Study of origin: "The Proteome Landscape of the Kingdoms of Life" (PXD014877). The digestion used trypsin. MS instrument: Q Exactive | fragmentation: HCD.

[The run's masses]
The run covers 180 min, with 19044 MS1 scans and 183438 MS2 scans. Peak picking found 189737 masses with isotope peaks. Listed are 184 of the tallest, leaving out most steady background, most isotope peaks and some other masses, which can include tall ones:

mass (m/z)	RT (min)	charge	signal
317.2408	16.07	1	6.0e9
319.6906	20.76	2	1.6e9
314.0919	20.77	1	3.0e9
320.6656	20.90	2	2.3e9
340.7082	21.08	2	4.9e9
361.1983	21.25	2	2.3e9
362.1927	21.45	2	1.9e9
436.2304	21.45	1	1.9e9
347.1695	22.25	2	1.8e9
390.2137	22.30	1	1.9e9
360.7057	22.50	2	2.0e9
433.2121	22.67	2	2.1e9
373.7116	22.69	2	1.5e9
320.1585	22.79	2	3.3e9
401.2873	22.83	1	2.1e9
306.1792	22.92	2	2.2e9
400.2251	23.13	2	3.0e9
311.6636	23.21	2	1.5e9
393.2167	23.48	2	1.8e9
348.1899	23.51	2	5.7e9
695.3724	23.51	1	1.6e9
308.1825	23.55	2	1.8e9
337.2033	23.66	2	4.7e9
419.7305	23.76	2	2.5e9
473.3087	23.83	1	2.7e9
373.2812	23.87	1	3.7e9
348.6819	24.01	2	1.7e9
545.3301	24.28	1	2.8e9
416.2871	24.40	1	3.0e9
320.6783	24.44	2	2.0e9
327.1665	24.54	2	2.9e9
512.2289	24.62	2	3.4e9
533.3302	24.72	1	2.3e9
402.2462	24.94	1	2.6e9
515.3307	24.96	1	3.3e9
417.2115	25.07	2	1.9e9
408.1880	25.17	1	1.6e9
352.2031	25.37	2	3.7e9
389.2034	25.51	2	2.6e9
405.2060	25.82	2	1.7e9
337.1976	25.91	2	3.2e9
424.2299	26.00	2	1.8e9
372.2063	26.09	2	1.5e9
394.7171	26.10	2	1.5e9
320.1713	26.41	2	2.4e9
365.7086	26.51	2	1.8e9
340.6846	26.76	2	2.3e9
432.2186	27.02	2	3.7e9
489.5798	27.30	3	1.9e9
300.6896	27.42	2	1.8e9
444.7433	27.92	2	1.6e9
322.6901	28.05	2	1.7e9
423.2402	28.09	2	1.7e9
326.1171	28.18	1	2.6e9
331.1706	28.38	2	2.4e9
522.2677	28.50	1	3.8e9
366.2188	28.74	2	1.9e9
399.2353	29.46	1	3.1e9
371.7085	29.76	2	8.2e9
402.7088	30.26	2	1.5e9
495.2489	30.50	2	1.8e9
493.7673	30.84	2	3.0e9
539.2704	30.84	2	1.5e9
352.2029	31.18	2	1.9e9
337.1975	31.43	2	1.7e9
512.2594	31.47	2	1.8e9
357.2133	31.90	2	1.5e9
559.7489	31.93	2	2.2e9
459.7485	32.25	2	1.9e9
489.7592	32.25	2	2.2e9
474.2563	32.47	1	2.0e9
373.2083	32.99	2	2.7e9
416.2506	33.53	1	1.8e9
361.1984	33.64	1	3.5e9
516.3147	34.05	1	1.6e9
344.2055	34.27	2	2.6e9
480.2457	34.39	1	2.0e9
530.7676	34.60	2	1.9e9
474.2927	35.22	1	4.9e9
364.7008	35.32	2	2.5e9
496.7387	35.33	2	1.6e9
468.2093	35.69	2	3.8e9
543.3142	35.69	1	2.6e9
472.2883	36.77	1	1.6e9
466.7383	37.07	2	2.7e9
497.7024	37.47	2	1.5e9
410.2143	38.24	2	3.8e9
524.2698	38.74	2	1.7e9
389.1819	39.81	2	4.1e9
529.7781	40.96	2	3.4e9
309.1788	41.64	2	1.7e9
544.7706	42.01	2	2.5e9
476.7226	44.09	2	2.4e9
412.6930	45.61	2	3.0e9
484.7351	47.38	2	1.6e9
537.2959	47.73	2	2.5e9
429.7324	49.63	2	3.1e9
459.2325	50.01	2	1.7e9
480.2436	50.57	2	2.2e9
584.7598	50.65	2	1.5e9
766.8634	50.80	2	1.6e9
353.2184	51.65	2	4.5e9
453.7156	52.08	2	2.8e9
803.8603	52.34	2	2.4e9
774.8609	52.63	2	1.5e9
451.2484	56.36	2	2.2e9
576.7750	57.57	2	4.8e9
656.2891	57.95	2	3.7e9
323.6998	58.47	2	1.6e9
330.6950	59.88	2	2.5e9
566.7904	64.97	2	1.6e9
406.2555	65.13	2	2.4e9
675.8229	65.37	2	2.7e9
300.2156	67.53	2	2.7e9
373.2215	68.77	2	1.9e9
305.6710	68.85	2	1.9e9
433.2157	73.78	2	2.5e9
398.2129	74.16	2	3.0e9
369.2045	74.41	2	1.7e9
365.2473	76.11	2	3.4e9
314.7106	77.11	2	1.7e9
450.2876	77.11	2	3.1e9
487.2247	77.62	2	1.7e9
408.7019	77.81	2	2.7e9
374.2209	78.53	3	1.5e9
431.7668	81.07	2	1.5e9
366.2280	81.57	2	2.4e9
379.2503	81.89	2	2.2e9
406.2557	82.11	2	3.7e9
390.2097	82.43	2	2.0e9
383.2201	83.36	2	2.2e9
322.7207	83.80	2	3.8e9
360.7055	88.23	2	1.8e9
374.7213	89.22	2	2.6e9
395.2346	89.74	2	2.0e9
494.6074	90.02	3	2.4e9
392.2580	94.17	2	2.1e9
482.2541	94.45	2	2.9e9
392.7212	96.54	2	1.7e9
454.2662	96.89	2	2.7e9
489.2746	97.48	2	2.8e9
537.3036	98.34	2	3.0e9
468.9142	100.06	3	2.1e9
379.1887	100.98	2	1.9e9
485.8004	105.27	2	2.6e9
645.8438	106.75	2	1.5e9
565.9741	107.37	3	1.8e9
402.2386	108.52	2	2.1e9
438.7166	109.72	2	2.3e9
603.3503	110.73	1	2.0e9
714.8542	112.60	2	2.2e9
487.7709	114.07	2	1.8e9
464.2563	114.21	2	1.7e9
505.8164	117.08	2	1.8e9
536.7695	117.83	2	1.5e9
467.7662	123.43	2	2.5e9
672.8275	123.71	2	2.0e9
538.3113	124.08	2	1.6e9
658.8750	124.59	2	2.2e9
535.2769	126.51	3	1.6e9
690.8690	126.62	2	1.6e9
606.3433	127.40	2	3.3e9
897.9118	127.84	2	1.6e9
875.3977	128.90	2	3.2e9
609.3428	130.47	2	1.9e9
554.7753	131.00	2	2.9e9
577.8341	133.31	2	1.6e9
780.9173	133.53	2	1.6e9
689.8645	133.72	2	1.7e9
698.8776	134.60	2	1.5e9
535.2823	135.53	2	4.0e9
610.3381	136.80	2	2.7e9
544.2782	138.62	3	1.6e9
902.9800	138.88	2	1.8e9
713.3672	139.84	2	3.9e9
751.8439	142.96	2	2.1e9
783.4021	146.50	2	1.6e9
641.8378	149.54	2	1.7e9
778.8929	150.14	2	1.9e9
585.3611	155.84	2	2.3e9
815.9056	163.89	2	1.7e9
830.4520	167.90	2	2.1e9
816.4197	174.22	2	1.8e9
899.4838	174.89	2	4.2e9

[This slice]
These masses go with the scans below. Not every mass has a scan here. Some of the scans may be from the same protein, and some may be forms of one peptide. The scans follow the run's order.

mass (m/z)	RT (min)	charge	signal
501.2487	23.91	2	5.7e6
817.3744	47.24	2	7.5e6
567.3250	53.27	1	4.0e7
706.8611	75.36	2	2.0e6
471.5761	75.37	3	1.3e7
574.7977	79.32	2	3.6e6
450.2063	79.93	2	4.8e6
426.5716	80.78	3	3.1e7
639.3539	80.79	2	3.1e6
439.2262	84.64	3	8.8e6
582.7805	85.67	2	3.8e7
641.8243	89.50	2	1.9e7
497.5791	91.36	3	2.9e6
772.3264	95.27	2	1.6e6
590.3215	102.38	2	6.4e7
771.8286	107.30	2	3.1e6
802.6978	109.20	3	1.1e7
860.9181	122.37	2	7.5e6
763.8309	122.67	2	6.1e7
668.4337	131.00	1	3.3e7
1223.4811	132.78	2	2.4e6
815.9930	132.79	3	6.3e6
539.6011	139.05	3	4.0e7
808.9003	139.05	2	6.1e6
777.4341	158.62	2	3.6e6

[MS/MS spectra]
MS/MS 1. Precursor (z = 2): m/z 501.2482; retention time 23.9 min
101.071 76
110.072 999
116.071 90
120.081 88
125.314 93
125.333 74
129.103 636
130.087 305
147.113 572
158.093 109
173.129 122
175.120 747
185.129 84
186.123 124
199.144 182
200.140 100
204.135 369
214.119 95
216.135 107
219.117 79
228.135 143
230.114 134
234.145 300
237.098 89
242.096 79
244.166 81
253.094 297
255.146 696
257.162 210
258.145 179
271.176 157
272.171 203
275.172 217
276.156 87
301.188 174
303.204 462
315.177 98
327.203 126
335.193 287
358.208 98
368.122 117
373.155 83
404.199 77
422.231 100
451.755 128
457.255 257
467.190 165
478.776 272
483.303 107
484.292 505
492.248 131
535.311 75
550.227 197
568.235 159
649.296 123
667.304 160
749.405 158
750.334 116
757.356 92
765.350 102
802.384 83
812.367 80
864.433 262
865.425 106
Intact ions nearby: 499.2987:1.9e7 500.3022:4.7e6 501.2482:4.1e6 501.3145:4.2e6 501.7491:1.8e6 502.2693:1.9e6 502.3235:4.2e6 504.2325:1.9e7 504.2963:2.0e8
Interpretation: HDDVTVTSK [99%]
Fragment matches:
| m/z | ion |
|---|---|
| 147.113 | y1 |
| 234.145 | y2 |
| 335.193 | y3 |
| 535.311 | y5 |
| 749.405 | y7 |
| 864.433 | y8 |
| 253.094 | b2 |
| 368.122 | b3 |
| 467.190 | b4 |
| 568.235 | b5 |
| 667.304 | b6 |
| 129.103 | y1-H2O |
| 130.087 | y1-NH3 |
| 216.135 | y2-H2O |
| 550.227 | b5-H2O |
| 649.296 | b6-H2O |
| 492.248 | prec-H2O++ |
| 110.072 | Imm-H |

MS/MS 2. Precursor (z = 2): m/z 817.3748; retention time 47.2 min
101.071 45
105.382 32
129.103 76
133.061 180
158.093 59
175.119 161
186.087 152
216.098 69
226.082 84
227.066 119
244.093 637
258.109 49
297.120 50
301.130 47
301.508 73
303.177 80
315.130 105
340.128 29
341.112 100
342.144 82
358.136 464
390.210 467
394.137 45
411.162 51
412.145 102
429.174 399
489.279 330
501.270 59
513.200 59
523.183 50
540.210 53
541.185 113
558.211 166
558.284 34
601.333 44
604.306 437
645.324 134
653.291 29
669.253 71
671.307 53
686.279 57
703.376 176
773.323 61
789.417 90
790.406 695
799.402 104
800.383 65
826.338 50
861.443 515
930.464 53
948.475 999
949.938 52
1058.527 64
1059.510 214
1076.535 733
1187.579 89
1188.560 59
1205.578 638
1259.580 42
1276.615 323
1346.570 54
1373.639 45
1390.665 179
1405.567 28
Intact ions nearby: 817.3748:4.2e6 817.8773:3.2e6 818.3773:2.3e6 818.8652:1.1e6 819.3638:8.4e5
Interpretation: DQNAEQSASVDVSQR [99%]
Fragment matches:
| m/z | ion |
|---|---|
| 175.119 | y1 |
| 303.177 | y2 |
| 390.210 | y3 |
| 489.279 | y4 |
| 604.306 | y5 |
| 703.376 | y6 |
| 790.406 | y7 |
| 861.443 | y8 |
| 948.475 | y9 |
| 1076.535 | y10 |
| 1205.578 | y11 |
| 1276.615 | y12 |
| 1390.665 | y13 |
| 244.093 | b2 |
| 358.136 | b3 |
| 429.174 | b4 |
| 558.211 | b5 |
| 686.279 | b6 |
| 158.093 | y1-NH3 |
| 930.464 | y9-H2O |
| 1058.527 | y10-H2O |
| 1059.510 | y10-NH3 |
| 1188.560 | y11-NH3 |
| 1259.580 | y12-NH3 |
| 1373.639 | y13-NH3 |
| 226.082 | b2-H2O |
| 227.066 | b2-NH3 |
| 340.128 | b3-H2O |
| 341.112 | b3-NH3 |
| 411.162 | b4-H2O |
| 412.145 | b4-NH3 |
| 540.210 | b5-H2O |
| 541.185 | b5-NH3 |
| 669.253 | b6-NH3 |
| 826.338 | b8-H2O |
| 216.098 | a2 |
| 186.087 | int(NA) |
| 258.109 | int(EQ) |
| 297.120 | int(NAE-H2O) |
| 315.130 | int(NAE) |
| 101.071 | Imm-Q |

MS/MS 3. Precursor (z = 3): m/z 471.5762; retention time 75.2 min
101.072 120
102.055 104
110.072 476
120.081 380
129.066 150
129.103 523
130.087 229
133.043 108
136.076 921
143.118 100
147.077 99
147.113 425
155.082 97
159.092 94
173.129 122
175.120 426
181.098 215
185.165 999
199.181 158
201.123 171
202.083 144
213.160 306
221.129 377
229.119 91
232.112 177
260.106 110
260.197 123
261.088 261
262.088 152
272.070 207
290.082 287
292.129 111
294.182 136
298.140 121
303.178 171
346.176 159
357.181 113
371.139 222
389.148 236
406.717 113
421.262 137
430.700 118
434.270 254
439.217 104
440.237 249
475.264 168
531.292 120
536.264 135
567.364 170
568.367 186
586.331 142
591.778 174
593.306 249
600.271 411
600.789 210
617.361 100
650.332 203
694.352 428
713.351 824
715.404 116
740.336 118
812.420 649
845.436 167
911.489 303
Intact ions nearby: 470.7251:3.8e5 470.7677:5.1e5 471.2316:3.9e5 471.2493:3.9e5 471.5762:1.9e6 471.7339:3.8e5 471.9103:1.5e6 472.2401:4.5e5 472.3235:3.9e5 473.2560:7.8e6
Interpretation: IVEC(cam)VVLC(cam)HGAR [99%]
Fragment matches:
| m/z | ion |
|---|---|
| 175.120 | y1 |
| 303.178 | y3 |
| 440.237 | y4 |
| 600.271 | y5 |
| 713.351 | y6 |
| 357.181 | y6++ |
| 812.420 | y7 |
| 406.717 | y7++ |
| 911.489 | y8 |
| 536.264 | y9++ |
| 600.789 | y10++ |
| 213.160 | b2 |
| 591.778 | y10-H2O++ |
| 185.165 | a2 |
| 371.139 | int(VEC(cam)-H2O) |
| 389.148 | int(VEC(cam)) |
| 102.055 | Imm-E |
| 110.072 | Imm-H |
| 133.043 | Imm-C(cam) |

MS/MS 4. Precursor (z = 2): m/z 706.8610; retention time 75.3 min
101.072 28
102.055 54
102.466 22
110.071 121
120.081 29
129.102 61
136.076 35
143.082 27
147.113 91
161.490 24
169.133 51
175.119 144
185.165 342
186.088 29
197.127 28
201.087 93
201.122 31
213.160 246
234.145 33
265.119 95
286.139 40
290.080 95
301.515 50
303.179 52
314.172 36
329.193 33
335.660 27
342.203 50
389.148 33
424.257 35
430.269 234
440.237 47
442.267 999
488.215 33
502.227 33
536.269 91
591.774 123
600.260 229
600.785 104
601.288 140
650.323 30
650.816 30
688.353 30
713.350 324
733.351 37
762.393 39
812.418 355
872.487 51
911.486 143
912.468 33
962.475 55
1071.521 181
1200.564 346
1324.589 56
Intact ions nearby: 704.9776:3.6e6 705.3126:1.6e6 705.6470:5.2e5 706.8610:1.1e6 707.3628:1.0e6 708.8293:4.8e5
Same neutral mass as scan 3, in a different charge state and at about the same time. The peaks in common include scan 3's y3, y4, y5, y6, y7, y8, y9++ and y10++.
Interpretation: IVEC(cam)VVLC(cam)HGAR [99%]
Fragment matches:
| m/z | ion |
|---|---|
| 175.119 | y1 |
| 303.179 | y3 |
| 440.237 | y4 |
| 600.260 | y5 |
| 713.350 | y6 |
| 812.418 | y7 |
| 911.486 | y8 |
| 1071.521 | y9 |
| 536.269 | y9++ |
| 1200.564 | y10 |
| 600.785 | y10++ |
| 650.323 | y11++ |
| 213.160 | b2 |
| 342.203 | b3 |
| 502.227 | b4 |
| 591.774 | y10-H2O++ |
| 185.165 | a2 |
| 290.080 | int(EC(cam)) |
| 389.148 | int(VEC(cam)) |
| 488.215 | int(VEC(cam)V) |
| 102.055 | Imm-E |
| 110.071 | Imm-H |
| 601.288 | y10++ isotope |

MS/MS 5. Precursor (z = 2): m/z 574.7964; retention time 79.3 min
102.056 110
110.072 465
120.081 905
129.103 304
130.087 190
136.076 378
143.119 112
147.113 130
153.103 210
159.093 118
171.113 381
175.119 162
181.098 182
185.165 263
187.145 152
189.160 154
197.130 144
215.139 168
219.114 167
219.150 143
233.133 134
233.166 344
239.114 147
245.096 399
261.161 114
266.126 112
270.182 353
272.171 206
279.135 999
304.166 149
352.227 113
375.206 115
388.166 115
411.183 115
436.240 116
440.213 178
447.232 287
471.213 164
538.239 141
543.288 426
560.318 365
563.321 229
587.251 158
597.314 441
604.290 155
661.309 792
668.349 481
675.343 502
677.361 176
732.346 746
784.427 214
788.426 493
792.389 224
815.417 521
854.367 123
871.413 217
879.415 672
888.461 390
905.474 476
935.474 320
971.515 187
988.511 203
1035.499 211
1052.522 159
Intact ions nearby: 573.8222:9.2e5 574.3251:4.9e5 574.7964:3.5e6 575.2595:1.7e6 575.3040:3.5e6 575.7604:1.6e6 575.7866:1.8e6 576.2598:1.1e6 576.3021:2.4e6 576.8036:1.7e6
Interpretation: IGVFAGGM(ox)GAPR [99%]
Fragment matches:
| m/z | ion |
|---|---|
| 175.119 | y1 |
| 272.171 | y2 |
| 604.290 | y6 |
| 661.309 | y7 |
| 732.346 | y8 |
| 879.415 | y9 |
| 440.213 | y9++ |
| 1035.499 | y11 |
| 171.113 | b2 |
| 270.182 | b3 |
| 597.314 | y7-CH4SO |
| 668.349 | y8-CH4SO |
| 815.417 | y9-CH4SO |
| 153.103 | b2-H2O |
| 143.119 | a2 |
| 304.166 | int(GVF) |
| 375.206 | int(GVFA) |
| 120.081 | Imm-F |

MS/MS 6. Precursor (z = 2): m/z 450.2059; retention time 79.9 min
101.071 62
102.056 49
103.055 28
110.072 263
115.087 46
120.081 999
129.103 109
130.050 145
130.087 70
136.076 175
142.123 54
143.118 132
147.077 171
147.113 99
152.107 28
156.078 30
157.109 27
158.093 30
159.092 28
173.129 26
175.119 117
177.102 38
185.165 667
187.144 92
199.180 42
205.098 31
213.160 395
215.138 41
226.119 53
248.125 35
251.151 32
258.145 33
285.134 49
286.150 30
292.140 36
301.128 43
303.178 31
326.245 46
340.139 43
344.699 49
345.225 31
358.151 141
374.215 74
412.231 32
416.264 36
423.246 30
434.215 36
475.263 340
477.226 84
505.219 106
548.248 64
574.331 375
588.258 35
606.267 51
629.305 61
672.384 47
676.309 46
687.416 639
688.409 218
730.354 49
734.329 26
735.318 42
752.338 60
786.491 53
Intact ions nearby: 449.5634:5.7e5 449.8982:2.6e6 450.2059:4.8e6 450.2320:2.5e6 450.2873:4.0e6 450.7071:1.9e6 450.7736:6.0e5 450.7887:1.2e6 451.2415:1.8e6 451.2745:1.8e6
Interpretation: FGYHFTQ [60%]; something unlisted [40%]
Fragment matches:
| m/z | ion |
|---|---|
| 147.077 | y1 |
| 248.125 | y2 |
| 752.338 | y6 |
| 205.098 | b2 |
| 505.219 | b4 |
| 130.050 | y1-NH3 |
| 734.329 | y6-H2O |
| 177.102 | a2 |
| 477.226 | a4 |
| 358.151 | int(GYH) |
| 101.071 | Imm-Q |
| 110.072 | Imm-H |
| 120.081 | Imm-F |
| 136.076 | Imm-Y |

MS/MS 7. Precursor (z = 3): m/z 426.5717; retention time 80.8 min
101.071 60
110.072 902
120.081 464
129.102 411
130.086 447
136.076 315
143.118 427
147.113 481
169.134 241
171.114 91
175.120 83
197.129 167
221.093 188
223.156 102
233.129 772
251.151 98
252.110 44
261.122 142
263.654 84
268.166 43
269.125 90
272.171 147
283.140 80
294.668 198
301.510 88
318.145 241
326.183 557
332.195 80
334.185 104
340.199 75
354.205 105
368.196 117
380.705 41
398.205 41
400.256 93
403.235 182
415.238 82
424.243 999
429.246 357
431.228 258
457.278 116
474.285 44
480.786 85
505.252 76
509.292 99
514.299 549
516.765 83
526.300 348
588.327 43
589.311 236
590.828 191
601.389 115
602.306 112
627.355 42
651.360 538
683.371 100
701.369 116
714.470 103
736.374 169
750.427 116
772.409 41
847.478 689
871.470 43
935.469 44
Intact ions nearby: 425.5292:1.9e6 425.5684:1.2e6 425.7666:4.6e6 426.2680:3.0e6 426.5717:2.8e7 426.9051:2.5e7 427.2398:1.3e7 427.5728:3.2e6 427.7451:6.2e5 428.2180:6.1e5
Interpretation: PYGLPVHGGPGVK [99%]
Fragment matches:
| m/z | ion |
|---|---|
| 147.113 | y1 |
| 400.256 | y4 |
| 457.278 | y5 |
| 514.299 | y6 |
| 651.360 | y7 |
| 326.183 | y7++ |
| 750.427 | y8 |
| 847.478 | y9 |
| 424.243 | y9++ |
| 480.786 | y10++ |
| 509.292 | y11++ |
| 590.828 | y12++ |
| 261.122 | b2 |
| 318.145 | b3 |
| 431.228 | b4 |
| 627.355 | b6 |
| 516.765 | b11++ |
| 129.102 | y1-H2O |
| 130.086 | y1-NH3 |
| 233.129 | a2 |
| 403.235 | a4 |
| 143.118 | int(GL-CO) |
| 169.134 | int(PV-CO) |
| 171.114 | int(GL) |
| 197.129 | int(PV) |
| 221.093 | int(YG) |
| 252.110 | int(HGG) |
| 268.166 | int(GLP) |
| 269.125 | int(GGPG) |
| 334.185 | int(PVH) |
| 110.072 | Imm-H |
| 136.076 | Imm-Y |

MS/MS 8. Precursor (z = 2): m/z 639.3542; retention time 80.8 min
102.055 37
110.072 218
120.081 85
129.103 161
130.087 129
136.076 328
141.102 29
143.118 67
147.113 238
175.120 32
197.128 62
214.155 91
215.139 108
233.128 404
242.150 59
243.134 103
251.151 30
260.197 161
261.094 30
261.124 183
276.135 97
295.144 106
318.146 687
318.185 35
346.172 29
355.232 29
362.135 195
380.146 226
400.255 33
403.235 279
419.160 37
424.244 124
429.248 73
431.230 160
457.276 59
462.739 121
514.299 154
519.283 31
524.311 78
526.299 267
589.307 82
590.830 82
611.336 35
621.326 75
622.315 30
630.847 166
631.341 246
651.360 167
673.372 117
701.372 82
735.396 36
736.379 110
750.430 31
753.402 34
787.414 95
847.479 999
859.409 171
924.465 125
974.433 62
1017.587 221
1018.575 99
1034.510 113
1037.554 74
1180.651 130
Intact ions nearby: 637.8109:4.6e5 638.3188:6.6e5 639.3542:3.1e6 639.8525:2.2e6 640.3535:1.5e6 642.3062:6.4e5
Same neutral mass as scan 7, at another charge and at about the same time. The peaks in common include scan 7's y4, y5, y6, y7, y8, y9, y9++ and y12++.
Interpretation: PYGLPVHGGPGVK [99%]
Fragment matches:
| m/z | ion |
|---|---|
| 147.113 | y1 |
| 400.255 | y4 |
| 457.276 | y5 |
| 514.299 | y6 |
| 651.360 | y7 |
| 750.430 | y8 |
| 847.479 | y9 |
| 424.244 | y9++ |
| 1017.587 | y11 |
| 1180.651 | y12 |
| 590.830 | y12++ |
| 261.124 | b2 |
| 318.146 | b3 |
| 431.230 | b4 |
| 129.103 | y1-H2O |
| 130.087 | y1-NH3 |
| 233.128 | a2 |
| 403.235 | a4 |
| 630.847 | prec-NH3++ |
| 197.128 | int(PV) |
| 110.072 | Imm-H |
| 136.076 | Imm-Y |

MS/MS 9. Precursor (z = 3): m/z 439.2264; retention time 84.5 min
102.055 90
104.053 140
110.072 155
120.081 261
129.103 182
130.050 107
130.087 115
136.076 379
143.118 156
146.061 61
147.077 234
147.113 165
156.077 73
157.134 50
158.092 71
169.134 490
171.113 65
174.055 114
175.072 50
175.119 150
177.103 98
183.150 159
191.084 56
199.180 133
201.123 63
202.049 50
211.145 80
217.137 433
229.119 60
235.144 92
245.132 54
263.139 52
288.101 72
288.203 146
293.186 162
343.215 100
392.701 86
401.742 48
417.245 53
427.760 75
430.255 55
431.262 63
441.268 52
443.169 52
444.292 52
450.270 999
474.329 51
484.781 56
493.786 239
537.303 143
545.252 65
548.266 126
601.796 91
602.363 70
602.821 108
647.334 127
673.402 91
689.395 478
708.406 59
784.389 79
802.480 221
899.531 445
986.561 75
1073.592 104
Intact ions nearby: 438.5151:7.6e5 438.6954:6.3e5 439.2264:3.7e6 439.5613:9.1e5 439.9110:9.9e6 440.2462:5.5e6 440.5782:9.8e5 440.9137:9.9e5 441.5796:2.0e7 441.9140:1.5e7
Interpretation: ILDW(kyn)HVANTDK [40%]; something unlisted [60%]
Fragment matches:
| m/z | ion |
|---|---|
| 147.113 | y1 |
| 548.266 | y5 |
| 647.334 | y6 |
| 784.389 | y7 |
| 392.701 | y7++ |
| 545.252 | y9++ |
| 601.796 | y10++ |
| 129.103 | y1-H2O |
| 130.087 | y1-NH3 |
| 199.180 | a2 |
| 110.072 | Imm-H |

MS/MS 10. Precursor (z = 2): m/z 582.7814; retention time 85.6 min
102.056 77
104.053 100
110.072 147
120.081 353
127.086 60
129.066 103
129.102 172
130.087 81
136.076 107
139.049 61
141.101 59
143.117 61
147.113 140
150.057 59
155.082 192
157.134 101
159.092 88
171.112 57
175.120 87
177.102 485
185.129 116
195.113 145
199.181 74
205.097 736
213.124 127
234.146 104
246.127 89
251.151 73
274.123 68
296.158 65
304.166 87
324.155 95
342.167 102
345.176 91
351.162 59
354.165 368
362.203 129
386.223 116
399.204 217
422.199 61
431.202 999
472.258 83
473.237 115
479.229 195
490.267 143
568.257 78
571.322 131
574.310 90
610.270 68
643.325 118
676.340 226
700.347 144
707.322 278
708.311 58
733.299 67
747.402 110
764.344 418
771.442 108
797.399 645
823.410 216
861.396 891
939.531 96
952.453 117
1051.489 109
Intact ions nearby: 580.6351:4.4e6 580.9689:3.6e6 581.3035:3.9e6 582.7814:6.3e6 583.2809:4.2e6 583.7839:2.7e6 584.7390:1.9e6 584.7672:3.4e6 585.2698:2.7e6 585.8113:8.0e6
Interpretation: GFVPGPMGGAM(ox)K [98%]
Fragment matches:
| m/z | ion |
|---|---|
| 147.113 | y1 |
| 479.229 | y5 |
| 610.270 | y6 |
| 707.322 | y7 |
| 354.165 | y7++ |
| 764.344 | y8 |
| 861.396 | y9 |
| 431.202 | y9++ |
| 205.097 | b2 |
| 304.166 | b3 |
| 129.102 | y1-H2O |
| 130.087 | y1-NH3 |
| 643.325 | y7-CH4SO |
| 700.347 | y8-CH4SO |
| 797.399 | y9-CH4SO |
| 399.204 | y9-CH4SO++ |
| 177.102 | a2 |
| 127.086 | int(PG-CO) |
| 129.066 | int(GA) |
| 155.082 | int(PG) |
| 104.053 | Imm-M |
| 120.081 | Imm-F |

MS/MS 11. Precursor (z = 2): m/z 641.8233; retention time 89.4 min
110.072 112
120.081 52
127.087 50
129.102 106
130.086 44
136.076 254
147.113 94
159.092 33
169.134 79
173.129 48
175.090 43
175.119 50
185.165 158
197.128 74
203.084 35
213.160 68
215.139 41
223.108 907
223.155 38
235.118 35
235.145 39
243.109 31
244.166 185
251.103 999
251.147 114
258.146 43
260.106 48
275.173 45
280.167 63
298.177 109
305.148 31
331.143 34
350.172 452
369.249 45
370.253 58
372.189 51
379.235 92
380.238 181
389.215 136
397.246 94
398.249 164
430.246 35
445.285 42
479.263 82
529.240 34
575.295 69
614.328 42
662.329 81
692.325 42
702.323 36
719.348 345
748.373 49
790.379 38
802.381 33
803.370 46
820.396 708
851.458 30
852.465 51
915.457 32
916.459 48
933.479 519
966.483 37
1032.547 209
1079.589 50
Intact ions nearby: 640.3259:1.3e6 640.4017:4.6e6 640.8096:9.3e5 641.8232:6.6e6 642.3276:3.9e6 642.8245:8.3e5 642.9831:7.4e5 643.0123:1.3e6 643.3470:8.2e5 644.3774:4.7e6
Interpretation: SYVITGSWNQK [99%]
Fragment matches:
| m/z | ion |
|---|---|
| 147.113 | y1 |
| 275.173 | y2 |
| 389.215 | y3 |
| 575.295 | y4 |
| 662.329 | y5 |
| 719.348 | y6 |
| 820.396 | y7 |
| 933.479 | y8 |
| 1032.547 | y9 |
| 251.103 | b2 |
| 350.172 | b3 |
| 129.102 | y1-H2O |
| 130.086 | y1-NH3 |
| 258.146 | y2-NH3 |
| 372.189 | y3-NH3 |
| 702.323 | y6-NH3 |
| 802.381 | y7-H2O |
| 803.370 | y7-NH3 |
| 916.459 | y8-NH3 |
| 223.108 | a2 |
| 185.165 | int(VI-CO) |
| 197.128 | int(IT-H2O) |
| 213.160 | int(VI) |
| 215.139 | int(IT) |
| 243.109 | int(NQ) |
| 331.143 | int(GSW) |
| 136.076 | Imm-Y |
| 159.092 | Imm-W |

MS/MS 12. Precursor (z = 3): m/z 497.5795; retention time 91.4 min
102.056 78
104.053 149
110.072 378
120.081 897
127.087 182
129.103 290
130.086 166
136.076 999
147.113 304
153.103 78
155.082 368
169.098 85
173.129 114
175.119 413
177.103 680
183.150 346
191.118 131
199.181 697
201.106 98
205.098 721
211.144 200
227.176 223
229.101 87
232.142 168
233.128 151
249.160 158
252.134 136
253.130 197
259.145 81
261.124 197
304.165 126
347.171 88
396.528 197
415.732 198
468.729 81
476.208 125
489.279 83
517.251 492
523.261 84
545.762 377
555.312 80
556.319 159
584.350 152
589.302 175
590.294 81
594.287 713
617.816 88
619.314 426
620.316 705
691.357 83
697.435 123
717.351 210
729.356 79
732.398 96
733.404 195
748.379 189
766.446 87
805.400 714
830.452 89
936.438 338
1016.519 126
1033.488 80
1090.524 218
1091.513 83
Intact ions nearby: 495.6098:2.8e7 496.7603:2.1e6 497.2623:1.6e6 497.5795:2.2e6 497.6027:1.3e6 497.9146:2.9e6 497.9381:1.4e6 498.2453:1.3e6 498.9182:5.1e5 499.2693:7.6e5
Relative to scan 10, this peptide measures about 326.17 Da heavier. The peaks in common include scan 10's b2 and b3. Shifted by that mass, divided by the ion's charge: that scan's y5 to 805.400 (y7 here), y6 to 936.438 (y8 here), y7 to 1033.488 (y9 here), y7++ to 517.251 (y9++ here), y8 to 1090.524 (y10 here).
Interpretation: GFVPGPMGGAMK(cam)ER [65%]; GFVPGPMGGAMKE(cam)R [10%]; something unlisted [25%]
Same sequence; the site is what is uncertain.
Fragment matches, taking the likeliest candidate:
| m/z | ion |
|---|---|
| 175.119 | y1 |
| 489.279 | y3 |
| 620.316 | y4 |
| 691.357 | y5 |
| 748.379 | y6 |
| 805.400 | y7 |
| 936.438 | y8 |
| 468.729 | y8++ |
| 1033.488 | y9 |
| 517.251 | y9++ |
| 1090.524 | y10 |
| 545.762 | y10++ |
| 396.528 | y11+++ |
| 717.351 | y13++ |
| 205.098 | b2 |
| 304.165 | b3 |
| 594.287 | b12++ |
| 177.103 | a2 |
| 127.087 | int(PG-CO) |
| 155.082 | int(PG) |
| 201.106 | int(PM-CO) |
| 229.101 | int(PM) |
| 252.134 | int(PGP) |
| 102.056 | Imm-E |
| 104.053 | Imm-M |
| 120.081 | Imm-F |

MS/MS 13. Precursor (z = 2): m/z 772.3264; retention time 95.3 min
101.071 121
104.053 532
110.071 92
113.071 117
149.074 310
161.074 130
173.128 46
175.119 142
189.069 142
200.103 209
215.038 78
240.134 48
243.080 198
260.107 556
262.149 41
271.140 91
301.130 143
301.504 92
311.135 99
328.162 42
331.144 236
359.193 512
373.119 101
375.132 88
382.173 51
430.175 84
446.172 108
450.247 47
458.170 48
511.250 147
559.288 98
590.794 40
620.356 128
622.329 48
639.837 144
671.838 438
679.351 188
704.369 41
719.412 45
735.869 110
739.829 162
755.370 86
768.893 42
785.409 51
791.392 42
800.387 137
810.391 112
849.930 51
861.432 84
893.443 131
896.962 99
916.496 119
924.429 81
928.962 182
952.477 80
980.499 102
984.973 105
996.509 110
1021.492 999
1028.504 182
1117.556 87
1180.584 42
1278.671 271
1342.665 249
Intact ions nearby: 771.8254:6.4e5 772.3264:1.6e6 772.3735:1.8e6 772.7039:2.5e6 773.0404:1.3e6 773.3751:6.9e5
Interpretation: GMEGM(ox)PNMGGFGVSR with an M+1 precursor [99%]
Fragment matches:
| m/z | ion |
|---|---|
| 175.119 | y1 |
| 262.149 | y2 |
| 622.329 | y6 |
| 679.351 | y7 |
| 810.391 | y8 |
| 924.429 | y9 |
| 1021.492 | y10 |
| 511.250 | y10++ |
| 189.069 | b2 |
| 375.132 | b4 |
| 458.170 | b5-CH4SO |
| 161.074 | a2 |
| 739.829 | prec-CH4SO++ |
| 104.053 | Imm-M |

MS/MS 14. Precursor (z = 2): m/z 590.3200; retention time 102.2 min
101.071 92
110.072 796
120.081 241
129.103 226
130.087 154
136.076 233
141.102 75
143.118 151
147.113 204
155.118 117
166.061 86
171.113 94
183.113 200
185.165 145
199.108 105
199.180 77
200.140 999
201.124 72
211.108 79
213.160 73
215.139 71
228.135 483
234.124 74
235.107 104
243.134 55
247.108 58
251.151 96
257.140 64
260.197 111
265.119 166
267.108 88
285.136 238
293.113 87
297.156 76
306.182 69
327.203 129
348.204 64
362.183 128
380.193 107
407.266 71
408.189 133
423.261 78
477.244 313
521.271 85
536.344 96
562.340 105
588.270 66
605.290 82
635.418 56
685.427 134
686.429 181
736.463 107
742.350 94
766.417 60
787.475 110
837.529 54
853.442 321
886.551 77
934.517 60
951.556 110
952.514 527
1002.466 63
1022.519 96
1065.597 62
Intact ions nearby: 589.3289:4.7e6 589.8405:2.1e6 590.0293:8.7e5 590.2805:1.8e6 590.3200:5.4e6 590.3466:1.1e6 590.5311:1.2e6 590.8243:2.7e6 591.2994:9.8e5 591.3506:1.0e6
Interpretation: NIVSNSSAFLK [99%]
Fragment matches:
| m/z | ion |
|---|---|
| 147.113 | y1 |
| 260.197 | y2 |
| 407.266 | y3 |
| 766.417 | y7 |
| 853.442 | y8 |
| 952.514 | y9 |
| 1065.597 | y10 |
| 228.135 | b2 |
| 327.203 | b3 |
| 129.103 | y1-H2O |
| 130.087 | y1-NH3 |
| 211.108 | b2-NH3 |
| 200.140 | a2 |
| 120.081 | Imm-F |
Likely also present: LNNTTVLYLK [z=2] - y3 423.261, y4 536.344, y5 635.418, y6 736.463, y8 951.556

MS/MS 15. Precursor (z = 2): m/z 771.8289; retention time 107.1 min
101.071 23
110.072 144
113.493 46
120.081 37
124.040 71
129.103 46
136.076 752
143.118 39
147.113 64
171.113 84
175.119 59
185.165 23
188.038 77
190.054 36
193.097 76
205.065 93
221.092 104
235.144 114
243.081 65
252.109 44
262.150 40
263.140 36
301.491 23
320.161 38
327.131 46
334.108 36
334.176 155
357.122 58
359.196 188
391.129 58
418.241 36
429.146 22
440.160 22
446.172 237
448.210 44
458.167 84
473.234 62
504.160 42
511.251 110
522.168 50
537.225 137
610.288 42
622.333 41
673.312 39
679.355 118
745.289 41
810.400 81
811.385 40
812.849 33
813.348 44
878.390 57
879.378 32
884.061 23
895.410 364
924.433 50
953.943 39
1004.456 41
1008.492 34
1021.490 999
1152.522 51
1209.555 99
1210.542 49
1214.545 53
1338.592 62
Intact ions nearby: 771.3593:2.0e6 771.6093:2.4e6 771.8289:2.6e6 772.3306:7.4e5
Interpretation: GM(ox)EGMPNMGGFGVSR [99%]
Fragment matches:
| m/z | ion |
|---|---|
| 175.119 | y1 |
| 262.150 | y2 |
| 418.241 | y4 |
| 622.333 | y6 |
| 679.355 | y7 |
| 810.400 | y8 |
| 924.433 | y9 |
| 1021.490 | y10 |
| 511.251 | y10++ |
| 1152.522 | y11 |
| 1209.555 | y12 |
| 1338.592 | y13 |
| 205.065 | b2 |
| 334.108 | b3 |
| 391.129 | b4 |
| 522.168 | b5 |
| 1004.456 | y10-NH3 |
| 327.131 | b4-CH4SO |
| 504.160 | b5-H2O |
| 120.081 | Imm-F |

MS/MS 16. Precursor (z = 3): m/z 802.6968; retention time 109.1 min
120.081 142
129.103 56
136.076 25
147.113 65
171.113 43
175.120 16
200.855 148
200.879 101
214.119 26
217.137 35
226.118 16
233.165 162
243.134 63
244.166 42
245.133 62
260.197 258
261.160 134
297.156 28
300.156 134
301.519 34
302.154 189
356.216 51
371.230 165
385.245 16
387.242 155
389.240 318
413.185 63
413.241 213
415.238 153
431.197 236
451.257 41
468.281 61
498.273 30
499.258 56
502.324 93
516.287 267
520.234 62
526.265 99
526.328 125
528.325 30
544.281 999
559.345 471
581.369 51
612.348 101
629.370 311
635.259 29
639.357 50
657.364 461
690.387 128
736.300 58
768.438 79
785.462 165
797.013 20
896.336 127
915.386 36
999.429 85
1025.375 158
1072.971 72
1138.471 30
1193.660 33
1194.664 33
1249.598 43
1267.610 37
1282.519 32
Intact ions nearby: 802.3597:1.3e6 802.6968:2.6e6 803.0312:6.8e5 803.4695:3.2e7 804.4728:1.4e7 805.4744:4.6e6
Interpretation: LFFPAHGPQGAGSIEC(cam)TDC(cam)GQR with an M+1 precursor [99%]
Fragment matches:
| m/z | ion |
|---|---|
| 175.120 | y1 |
| 520.234 | y4 |
| 635.259 | y5 |
| 736.300 | y6 |
| 896.336 | y7 |
| 1025.375 | y8 |
| 1138.471 | y9 |
| 1282.519 | y11 |
| 915.386 | y17++ |
| 999.429 | y19++ |
| 1072.971 | y20++ |
| 261.160 | b2 |
| 1267.610 | b13 |
| 1249.598 | b13-H2O |
| 233.165 | a2 |
| 120.081 | Imm-F |

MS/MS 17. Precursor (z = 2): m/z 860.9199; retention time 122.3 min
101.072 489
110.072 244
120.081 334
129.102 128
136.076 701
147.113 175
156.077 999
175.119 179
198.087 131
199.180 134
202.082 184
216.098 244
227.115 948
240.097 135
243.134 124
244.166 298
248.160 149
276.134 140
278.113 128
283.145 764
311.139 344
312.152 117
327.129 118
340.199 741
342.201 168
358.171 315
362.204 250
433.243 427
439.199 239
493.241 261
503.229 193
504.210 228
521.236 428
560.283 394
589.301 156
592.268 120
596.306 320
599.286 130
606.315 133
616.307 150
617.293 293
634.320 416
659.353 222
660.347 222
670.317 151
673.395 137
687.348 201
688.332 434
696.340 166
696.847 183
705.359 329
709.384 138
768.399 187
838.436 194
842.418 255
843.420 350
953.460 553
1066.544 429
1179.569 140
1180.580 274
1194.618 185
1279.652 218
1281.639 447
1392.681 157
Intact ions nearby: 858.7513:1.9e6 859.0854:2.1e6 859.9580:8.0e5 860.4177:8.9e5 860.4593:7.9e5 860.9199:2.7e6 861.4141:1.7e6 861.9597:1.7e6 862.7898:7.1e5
Interpretation: YFQSQIDELYANTK with an M+1 precursor [99%]
Fragment matches:
| m/z | ion |
|---|---|
| 147.113 | y1 |
| 248.160 | y2 |
| 362.204 | y3 |
| 433.243 | y4 |
| 596.306 | y5 |
| 709.384 | y6 |
| 838.436 | y7 |
| 953.460 | y8 |
| 1066.544 | y9 |
| 1281.639 | y11 |
| 705.359 | y12++ |
| 311.139 | b2 |
| 439.199 | b3 |
| 129.102 | y1-H2O |
| 1392.681 | y12-NH3 |
| 696.340 | y12-H2O++ |
| 283.145 | a2 |
| 101.072 | Imm-Q |
| 120.081 | Imm-F |
| 136.076 | Imm-Y |
| 696.847 | y12-H2O++ isotope |

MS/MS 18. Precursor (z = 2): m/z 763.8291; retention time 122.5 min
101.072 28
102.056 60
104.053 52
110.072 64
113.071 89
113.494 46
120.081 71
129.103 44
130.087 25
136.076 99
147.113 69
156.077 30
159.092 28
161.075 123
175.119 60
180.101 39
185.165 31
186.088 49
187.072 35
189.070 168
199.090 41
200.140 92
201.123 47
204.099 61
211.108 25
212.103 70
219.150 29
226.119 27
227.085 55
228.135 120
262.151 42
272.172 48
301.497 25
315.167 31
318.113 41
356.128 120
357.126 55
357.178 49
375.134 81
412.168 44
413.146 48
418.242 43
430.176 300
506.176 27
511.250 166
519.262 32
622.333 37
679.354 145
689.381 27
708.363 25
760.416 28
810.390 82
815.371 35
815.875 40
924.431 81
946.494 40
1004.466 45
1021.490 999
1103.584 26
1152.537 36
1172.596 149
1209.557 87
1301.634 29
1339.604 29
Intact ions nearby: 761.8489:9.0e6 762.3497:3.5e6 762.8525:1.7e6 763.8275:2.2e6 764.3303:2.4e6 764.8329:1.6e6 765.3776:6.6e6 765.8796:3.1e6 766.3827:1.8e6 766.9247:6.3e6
Compared with scan 15, the neutral mass is about 16.00 Da lighter. Recurring here: that scan's y6, y7, y8, y9, y10, y10++, y11 and y12. Moved by the same mass: scan 15's b2 to 189.070, b3 to 318.113, b4 to 375.134, b5 to 506.176.
Interpretation: GMEGMPNMGGFGVSR [99%]
Fragment matches:
| m/z | ion |
|---|---|
| 175.119 | y1 |
| 262.151 | y2 |
| 418.242 | y4 |
| 622.333 | y6 |
| 679.354 | y7 |
| 810.390 | y8 |
| 924.431 | y9 |
| 1021.490 | y10 |
| 511.250 | y10++ |
| 1152.537 | y11 |
| 1209.557 | y12 |
| 189.070 | b2 |
| 318.113 | b3 |
| 375.134 | b4 |
| 506.176 | b5 |
| 1004.466 | y10-NH3 |
| 357.126 | b4-H2O |
| 161.075 | a2 |
| 187.072 | int(EG) |
| 212.103 | int(PN) |
| 102.056 | Imm-E |
| 104.053 | Imm-M |
| 120.081 | Imm-F |

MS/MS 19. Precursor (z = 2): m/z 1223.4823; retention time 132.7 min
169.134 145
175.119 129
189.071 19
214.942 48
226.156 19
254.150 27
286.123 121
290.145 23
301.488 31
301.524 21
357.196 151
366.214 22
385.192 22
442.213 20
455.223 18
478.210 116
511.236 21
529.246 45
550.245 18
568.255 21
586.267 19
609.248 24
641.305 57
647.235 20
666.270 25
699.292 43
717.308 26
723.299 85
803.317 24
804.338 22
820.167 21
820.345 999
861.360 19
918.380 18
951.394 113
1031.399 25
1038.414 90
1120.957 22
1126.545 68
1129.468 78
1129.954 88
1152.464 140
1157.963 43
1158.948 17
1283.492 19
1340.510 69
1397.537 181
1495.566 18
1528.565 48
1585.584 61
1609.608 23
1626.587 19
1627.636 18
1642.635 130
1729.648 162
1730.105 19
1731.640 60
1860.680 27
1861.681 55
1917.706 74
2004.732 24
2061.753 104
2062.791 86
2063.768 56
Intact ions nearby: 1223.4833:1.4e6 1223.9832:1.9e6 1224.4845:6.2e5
Interpretation: MGPVGSGMSGGMGGMNSMPGGMGMDR [99%]
Fragment matches:
| m/z | ion |
|---|---|
| 175.119 | y1 |
| 290.145 | y2 |
| 478.210 | y4 |
| 609.248 | y5 |
| 666.270 | y6 |
| 723.299 | y7 |
| 820.345 | y8 |
| 951.394 | y9 |
| 1038.414 | y10 |
| 1152.464 | y11 |
| 1283.492 | y12 |
| 1340.510 | y13 |
| 1397.537 | y14 |
| 1528.565 | y15 |
| 1585.584 | y16 |
| 1642.635 | y17 |
| 1729.648 | y18 |
| 1860.680 | y19 |
| 1917.706 | y20 |
| 2004.732 | y21 |
| 2061.753 | y22 |
| 1031.399 | y22++ |
| 1129.468 | y24++ |
| 1157.963 | y25++ |
| 189.071 | b2 |
| 286.123 | b3 |
| 385.192 | b4 |
| 442.213 | b5 |
| 529.246 | b6 |
| 586.267 | b7 |
| 717.308 | b8 |
| 804.338 | b9 |
| 861.360 | b10 |
| 918.380 | b11 |
| 1495.566 | b17 |
| 803.317 | y8-NH3 |
| 1120.957 | y24-NH3++ |
| 511.236 | b6-H2O |
| 568.255 | b7-H2O |
| 699.292 | b8-H2O |
| 1609.608 | b18-NH3 |
| 357.196 | a4 |
| 254.150 | int(GPV) |
| 1861.681 | y19 isotope |

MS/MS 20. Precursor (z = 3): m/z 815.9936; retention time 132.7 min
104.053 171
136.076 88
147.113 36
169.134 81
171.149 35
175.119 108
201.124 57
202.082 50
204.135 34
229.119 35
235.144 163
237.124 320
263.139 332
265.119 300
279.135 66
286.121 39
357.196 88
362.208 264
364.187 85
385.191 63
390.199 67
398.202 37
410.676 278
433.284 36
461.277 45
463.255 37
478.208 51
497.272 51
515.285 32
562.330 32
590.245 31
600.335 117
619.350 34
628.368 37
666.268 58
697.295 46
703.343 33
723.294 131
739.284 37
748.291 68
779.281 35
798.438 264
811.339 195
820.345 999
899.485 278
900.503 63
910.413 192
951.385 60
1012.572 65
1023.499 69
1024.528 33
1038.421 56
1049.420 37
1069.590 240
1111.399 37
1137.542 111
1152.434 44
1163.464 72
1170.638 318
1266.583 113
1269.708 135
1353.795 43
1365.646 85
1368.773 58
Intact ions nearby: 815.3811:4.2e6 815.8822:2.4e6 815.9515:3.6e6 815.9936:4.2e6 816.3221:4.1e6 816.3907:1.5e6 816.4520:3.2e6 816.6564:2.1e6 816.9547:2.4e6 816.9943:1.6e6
Same neutral mass as scan 19, in a different charge state and at about the same time. Recurring here: that scan's b4, y1, y4, y6, y7, y8, y9 and y10.
Interpretation: MGPVGSGMSGGMGGMNSMPGGMGMDR [90%]
Fragment matches:
| m/z | ion |
|---|---|
| 175.119 | y1 |
| 478.208 | y4 |
| 666.268 | y6 |
| 723.294 | y7 |
| 820.345 | y8 |
| 410.676 | y8++ |
| 951.385 | y9 |
| 1038.421 | y10 |
| 286.121 | b3 |
| 385.191 | b4 |
| 1049.420 | b12 |
| 1163.464 | b14 |
| 357.196 | a4 |
| 202.082 | int(GSG) |
| 398.202 | int(PVGSG) |
| 104.053 | Imm-M |
Likely also present: YVVVTGITPTPLGEGK [z=2] - y1 147.113, y2 204.135, b2 263.139, b3 362.208, y4 390.199, b4 461.277, y6 600.335, b6 619.350, y8 798.438, y9 899.485, y10 1012.572, y11 1069.590, y12 1170.638, y13 1269.708, y14 1368.773

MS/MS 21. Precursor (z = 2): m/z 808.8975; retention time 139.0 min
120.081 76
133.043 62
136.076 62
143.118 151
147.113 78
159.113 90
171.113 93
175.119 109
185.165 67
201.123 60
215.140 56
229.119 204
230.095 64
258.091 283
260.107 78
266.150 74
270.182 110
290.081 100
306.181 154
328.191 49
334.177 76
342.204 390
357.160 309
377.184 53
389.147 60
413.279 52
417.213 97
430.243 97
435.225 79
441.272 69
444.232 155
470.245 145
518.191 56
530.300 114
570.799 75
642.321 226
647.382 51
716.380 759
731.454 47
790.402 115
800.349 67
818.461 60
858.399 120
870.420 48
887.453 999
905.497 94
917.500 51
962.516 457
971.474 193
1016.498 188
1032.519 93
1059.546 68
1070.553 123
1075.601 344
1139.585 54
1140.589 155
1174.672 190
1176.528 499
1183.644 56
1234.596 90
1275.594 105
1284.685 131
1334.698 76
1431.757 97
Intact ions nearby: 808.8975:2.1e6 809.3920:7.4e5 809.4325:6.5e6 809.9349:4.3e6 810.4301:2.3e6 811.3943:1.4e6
Interpretation: IDLVC(cam)EPPSFFHR [99%]
Fragment matches:
| m/z | ion |
|---|---|
| 175.119 | y1 |
| 790.402 | y6 |
| 887.453 | y7 |
| 444.232 | y7++ |
| 1016.498 | y8 |
| 1176.528 | y9 |
| 1275.594 | y10 |
| 229.119 | b2 |
| 342.204 | b3 |
| 441.272 | b4 |
| 870.420 | y7-NH3 |
| 435.225 | y7-H2O++ |
| 201.123 | a2 |
| 413.279 | a4 |
| 389.147 | int(VC(cam)E) |
| 120.081 | Imm-F |
| 133.043 | Imm-C(cam) |

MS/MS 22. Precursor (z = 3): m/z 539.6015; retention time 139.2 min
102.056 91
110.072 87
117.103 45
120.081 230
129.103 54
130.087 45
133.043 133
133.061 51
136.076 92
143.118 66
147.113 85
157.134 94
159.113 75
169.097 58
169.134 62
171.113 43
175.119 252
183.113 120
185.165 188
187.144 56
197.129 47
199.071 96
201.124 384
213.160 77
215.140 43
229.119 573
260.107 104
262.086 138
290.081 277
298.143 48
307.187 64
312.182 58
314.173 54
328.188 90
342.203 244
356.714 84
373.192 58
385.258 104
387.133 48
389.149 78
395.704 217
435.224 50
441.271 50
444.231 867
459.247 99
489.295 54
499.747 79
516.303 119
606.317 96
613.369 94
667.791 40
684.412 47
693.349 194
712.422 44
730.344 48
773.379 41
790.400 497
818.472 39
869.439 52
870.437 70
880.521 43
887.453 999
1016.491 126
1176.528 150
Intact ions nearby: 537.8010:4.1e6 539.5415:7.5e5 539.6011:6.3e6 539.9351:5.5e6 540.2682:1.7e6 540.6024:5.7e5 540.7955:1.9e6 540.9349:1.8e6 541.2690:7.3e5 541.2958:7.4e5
Same neutral mass as scan 21, in a different charge state and at about the same time. The peaks in common include scan 21's b3, b4, y1, y6, y7, y7++, y8 and y9.
Interpretation: IDLVC(cam)EPPSFFHR [99%]
Fragment matches:
| m/z | ion |
|---|---|
| 175.119 | y1 |
| 312.182 | y2 |
| 459.247 | y3 |
| 606.317 | y4 |
| 693.349 | y5 |
| 790.400 | y6 |
| 395.704 | y6++ |
| 887.453 | y7 |
| 444.231 | y7++ |
| 1016.491 | y8 |
| 1176.528 | y9 |
| 229.119 | b2 |
| 342.203 | b3 |
| 441.271 | b4 |
| 730.344 | b6 |
| 773.379 | y6-NH3 |
| 869.439 | y7-H2O |
| 435.224 | y7-H2O++ |
| 499.747 | y8-H2O++ |
| 201.124 | a2 |
| 185.165 | int(LV-CO) |
| 213.160 | int(LV) |
| 260.107 | int(VC(cam)) |
| 262.086 | int(C(cam)E-CO) |
| 290.081 | int(C(cam)E) |
| 328.188 | int(DLV) |
| 373.192 | int(LVC(cam)) |
| 387.133 | int(C(cam)EP) |
| 389.149 | int(VC(cam)E) |
| 102.056 | Imm-E |
| 110.072 | Imm-H |
| 120.081 | Imm-F |
| 133.043 | Imm-C(cam) |

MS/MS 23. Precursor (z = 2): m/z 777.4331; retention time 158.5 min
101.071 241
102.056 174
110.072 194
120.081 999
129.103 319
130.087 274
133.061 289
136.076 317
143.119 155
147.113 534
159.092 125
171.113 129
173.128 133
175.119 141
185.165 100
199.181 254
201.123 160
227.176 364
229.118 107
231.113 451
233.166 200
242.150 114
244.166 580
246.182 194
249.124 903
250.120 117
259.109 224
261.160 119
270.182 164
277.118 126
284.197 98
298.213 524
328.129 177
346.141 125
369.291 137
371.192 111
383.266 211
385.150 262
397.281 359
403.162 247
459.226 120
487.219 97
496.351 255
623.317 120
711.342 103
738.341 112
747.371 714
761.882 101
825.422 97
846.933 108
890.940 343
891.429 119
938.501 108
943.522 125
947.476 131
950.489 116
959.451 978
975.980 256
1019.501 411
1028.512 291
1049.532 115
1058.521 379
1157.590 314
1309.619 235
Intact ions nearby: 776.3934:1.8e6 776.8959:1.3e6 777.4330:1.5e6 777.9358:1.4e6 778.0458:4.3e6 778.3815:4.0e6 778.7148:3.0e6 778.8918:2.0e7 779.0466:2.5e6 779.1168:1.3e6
Interpretation: LLAVVVPDPETLC(cam)K [99%]
Fragment matches:
| m/z | ion |
|---|---|
| 147.113 | y1 |
| 747.371 | y6 |
| 959.451 | y8 |
| 1058.521 | y9 |
| 1157.590 | y10 |
| 227.176 | b2 |
| 298.213 | b3 |
| 397.281 | b4 |
| 496.351 | b5 |
| 129.103 | y1-H2O |
| 130.087 | y1-NH3 |
| 199.181 | a2 |
| 270.182 | int(AVV) |
| 284.197 | int(LAV) |
| 383.266 | int(LAVV) |
| 102.056 | Imm-E |

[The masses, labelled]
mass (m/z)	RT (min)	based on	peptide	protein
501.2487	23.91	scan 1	HDDVTVTSK	VCPIP1
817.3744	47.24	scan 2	DQNAEQSASVDVSQR	VCPIP1
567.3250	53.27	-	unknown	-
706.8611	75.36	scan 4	IVEC(cam)VVLC(cam)HGAR	ACSL1
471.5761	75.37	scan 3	IVEC(cam)VVLC(cam)HGAR	ACSL1
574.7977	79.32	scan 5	IGVFAGGM(ox)GAPR	MYEF2
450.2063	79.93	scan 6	FGYHFTQ (uncertain)	NCBP1 (or a close relative), if the peptide is right
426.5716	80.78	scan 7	PYGLPVHGGPGVK	RPUSD4
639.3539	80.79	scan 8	PYGLPVHGGPGVK	RPUSD4
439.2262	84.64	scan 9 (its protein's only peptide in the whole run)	ILDW(kyn)HVANTDK (only a guess)	TALDO1, if the peptide is right (rests on one peptide)
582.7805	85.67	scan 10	GFVPGPMGGAM(ox)K	MYEF2
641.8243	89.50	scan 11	SYVITGSWNQK	RABGAP1
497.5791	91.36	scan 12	GFVPGPMGGAMK(cam)ER (uncertain)	MYEF2, if the peptide is right
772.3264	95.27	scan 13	GMEGM(ox)PNMGGFGVSR with an M+1 precursor	MYEF2
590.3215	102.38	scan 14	NIVSNSSAFLK	ACSL1
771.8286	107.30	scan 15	GM(ox)EGMPNMGGFGVSR	MYEF2
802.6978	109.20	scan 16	LFFPAHGPQGAGSIEC(cam)TDC(cam)GQR with an M+1 precursor	VCPIP1
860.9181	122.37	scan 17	YFQSQIDELYANTK with an M+1 precursor	ACSL1
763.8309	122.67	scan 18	GMEGMPNMGGFGVSR	MYEF2
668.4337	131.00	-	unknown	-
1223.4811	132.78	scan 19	MGPVGSGMSGGMGGMNSMPGGMGMDR	MYEF2
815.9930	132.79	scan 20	MGPVGSGMSGGMGGMNSMPGGMGMDR	MYEF2
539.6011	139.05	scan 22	IDLVC(cam)EPPSFFHR	RPUSD4
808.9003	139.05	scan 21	IDLVC(cam)EPPSFFHR	RPUSD4
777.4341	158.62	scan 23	LLAVVVPDPETLC(cam)K	ACSL1

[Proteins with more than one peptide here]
- Scans 1, 2 and 16: 3 peptides of Deubiquitinating protein VCPIP1 (VCPIP1, A0A8V0X7P8). These scans cover residues 47-68, 866-874 and 1119-1133 of its 1216 residues.
- Scans 3, 4, 14, 17 and 23: 4 peptides of Long-chain-fatty-acid--CoA ligase (ACSL1, A0A8V0XMJ6). These scans cover residues 295-305, 332-343, 600-613 and 687-700 of its 701 residues.
- Scans 5, 10, 13, 15, 18, 19 and 20: 4 peptides of Myelin expression factor 2 (MYEF2, A0A8V0Z5S9). These scans cover residues 409-423, 463-500 and 525-536 of its 621 residues. Scan 12 may belong here too.
- Scans 7, 8, 21 and 22: 2 peptides of Pseudouridylate synthase RPUSD4, mitochondrial (RPUSD4, A0A8V1A364). These scans cover residues 172-184 and 401-413 of its 425 residues.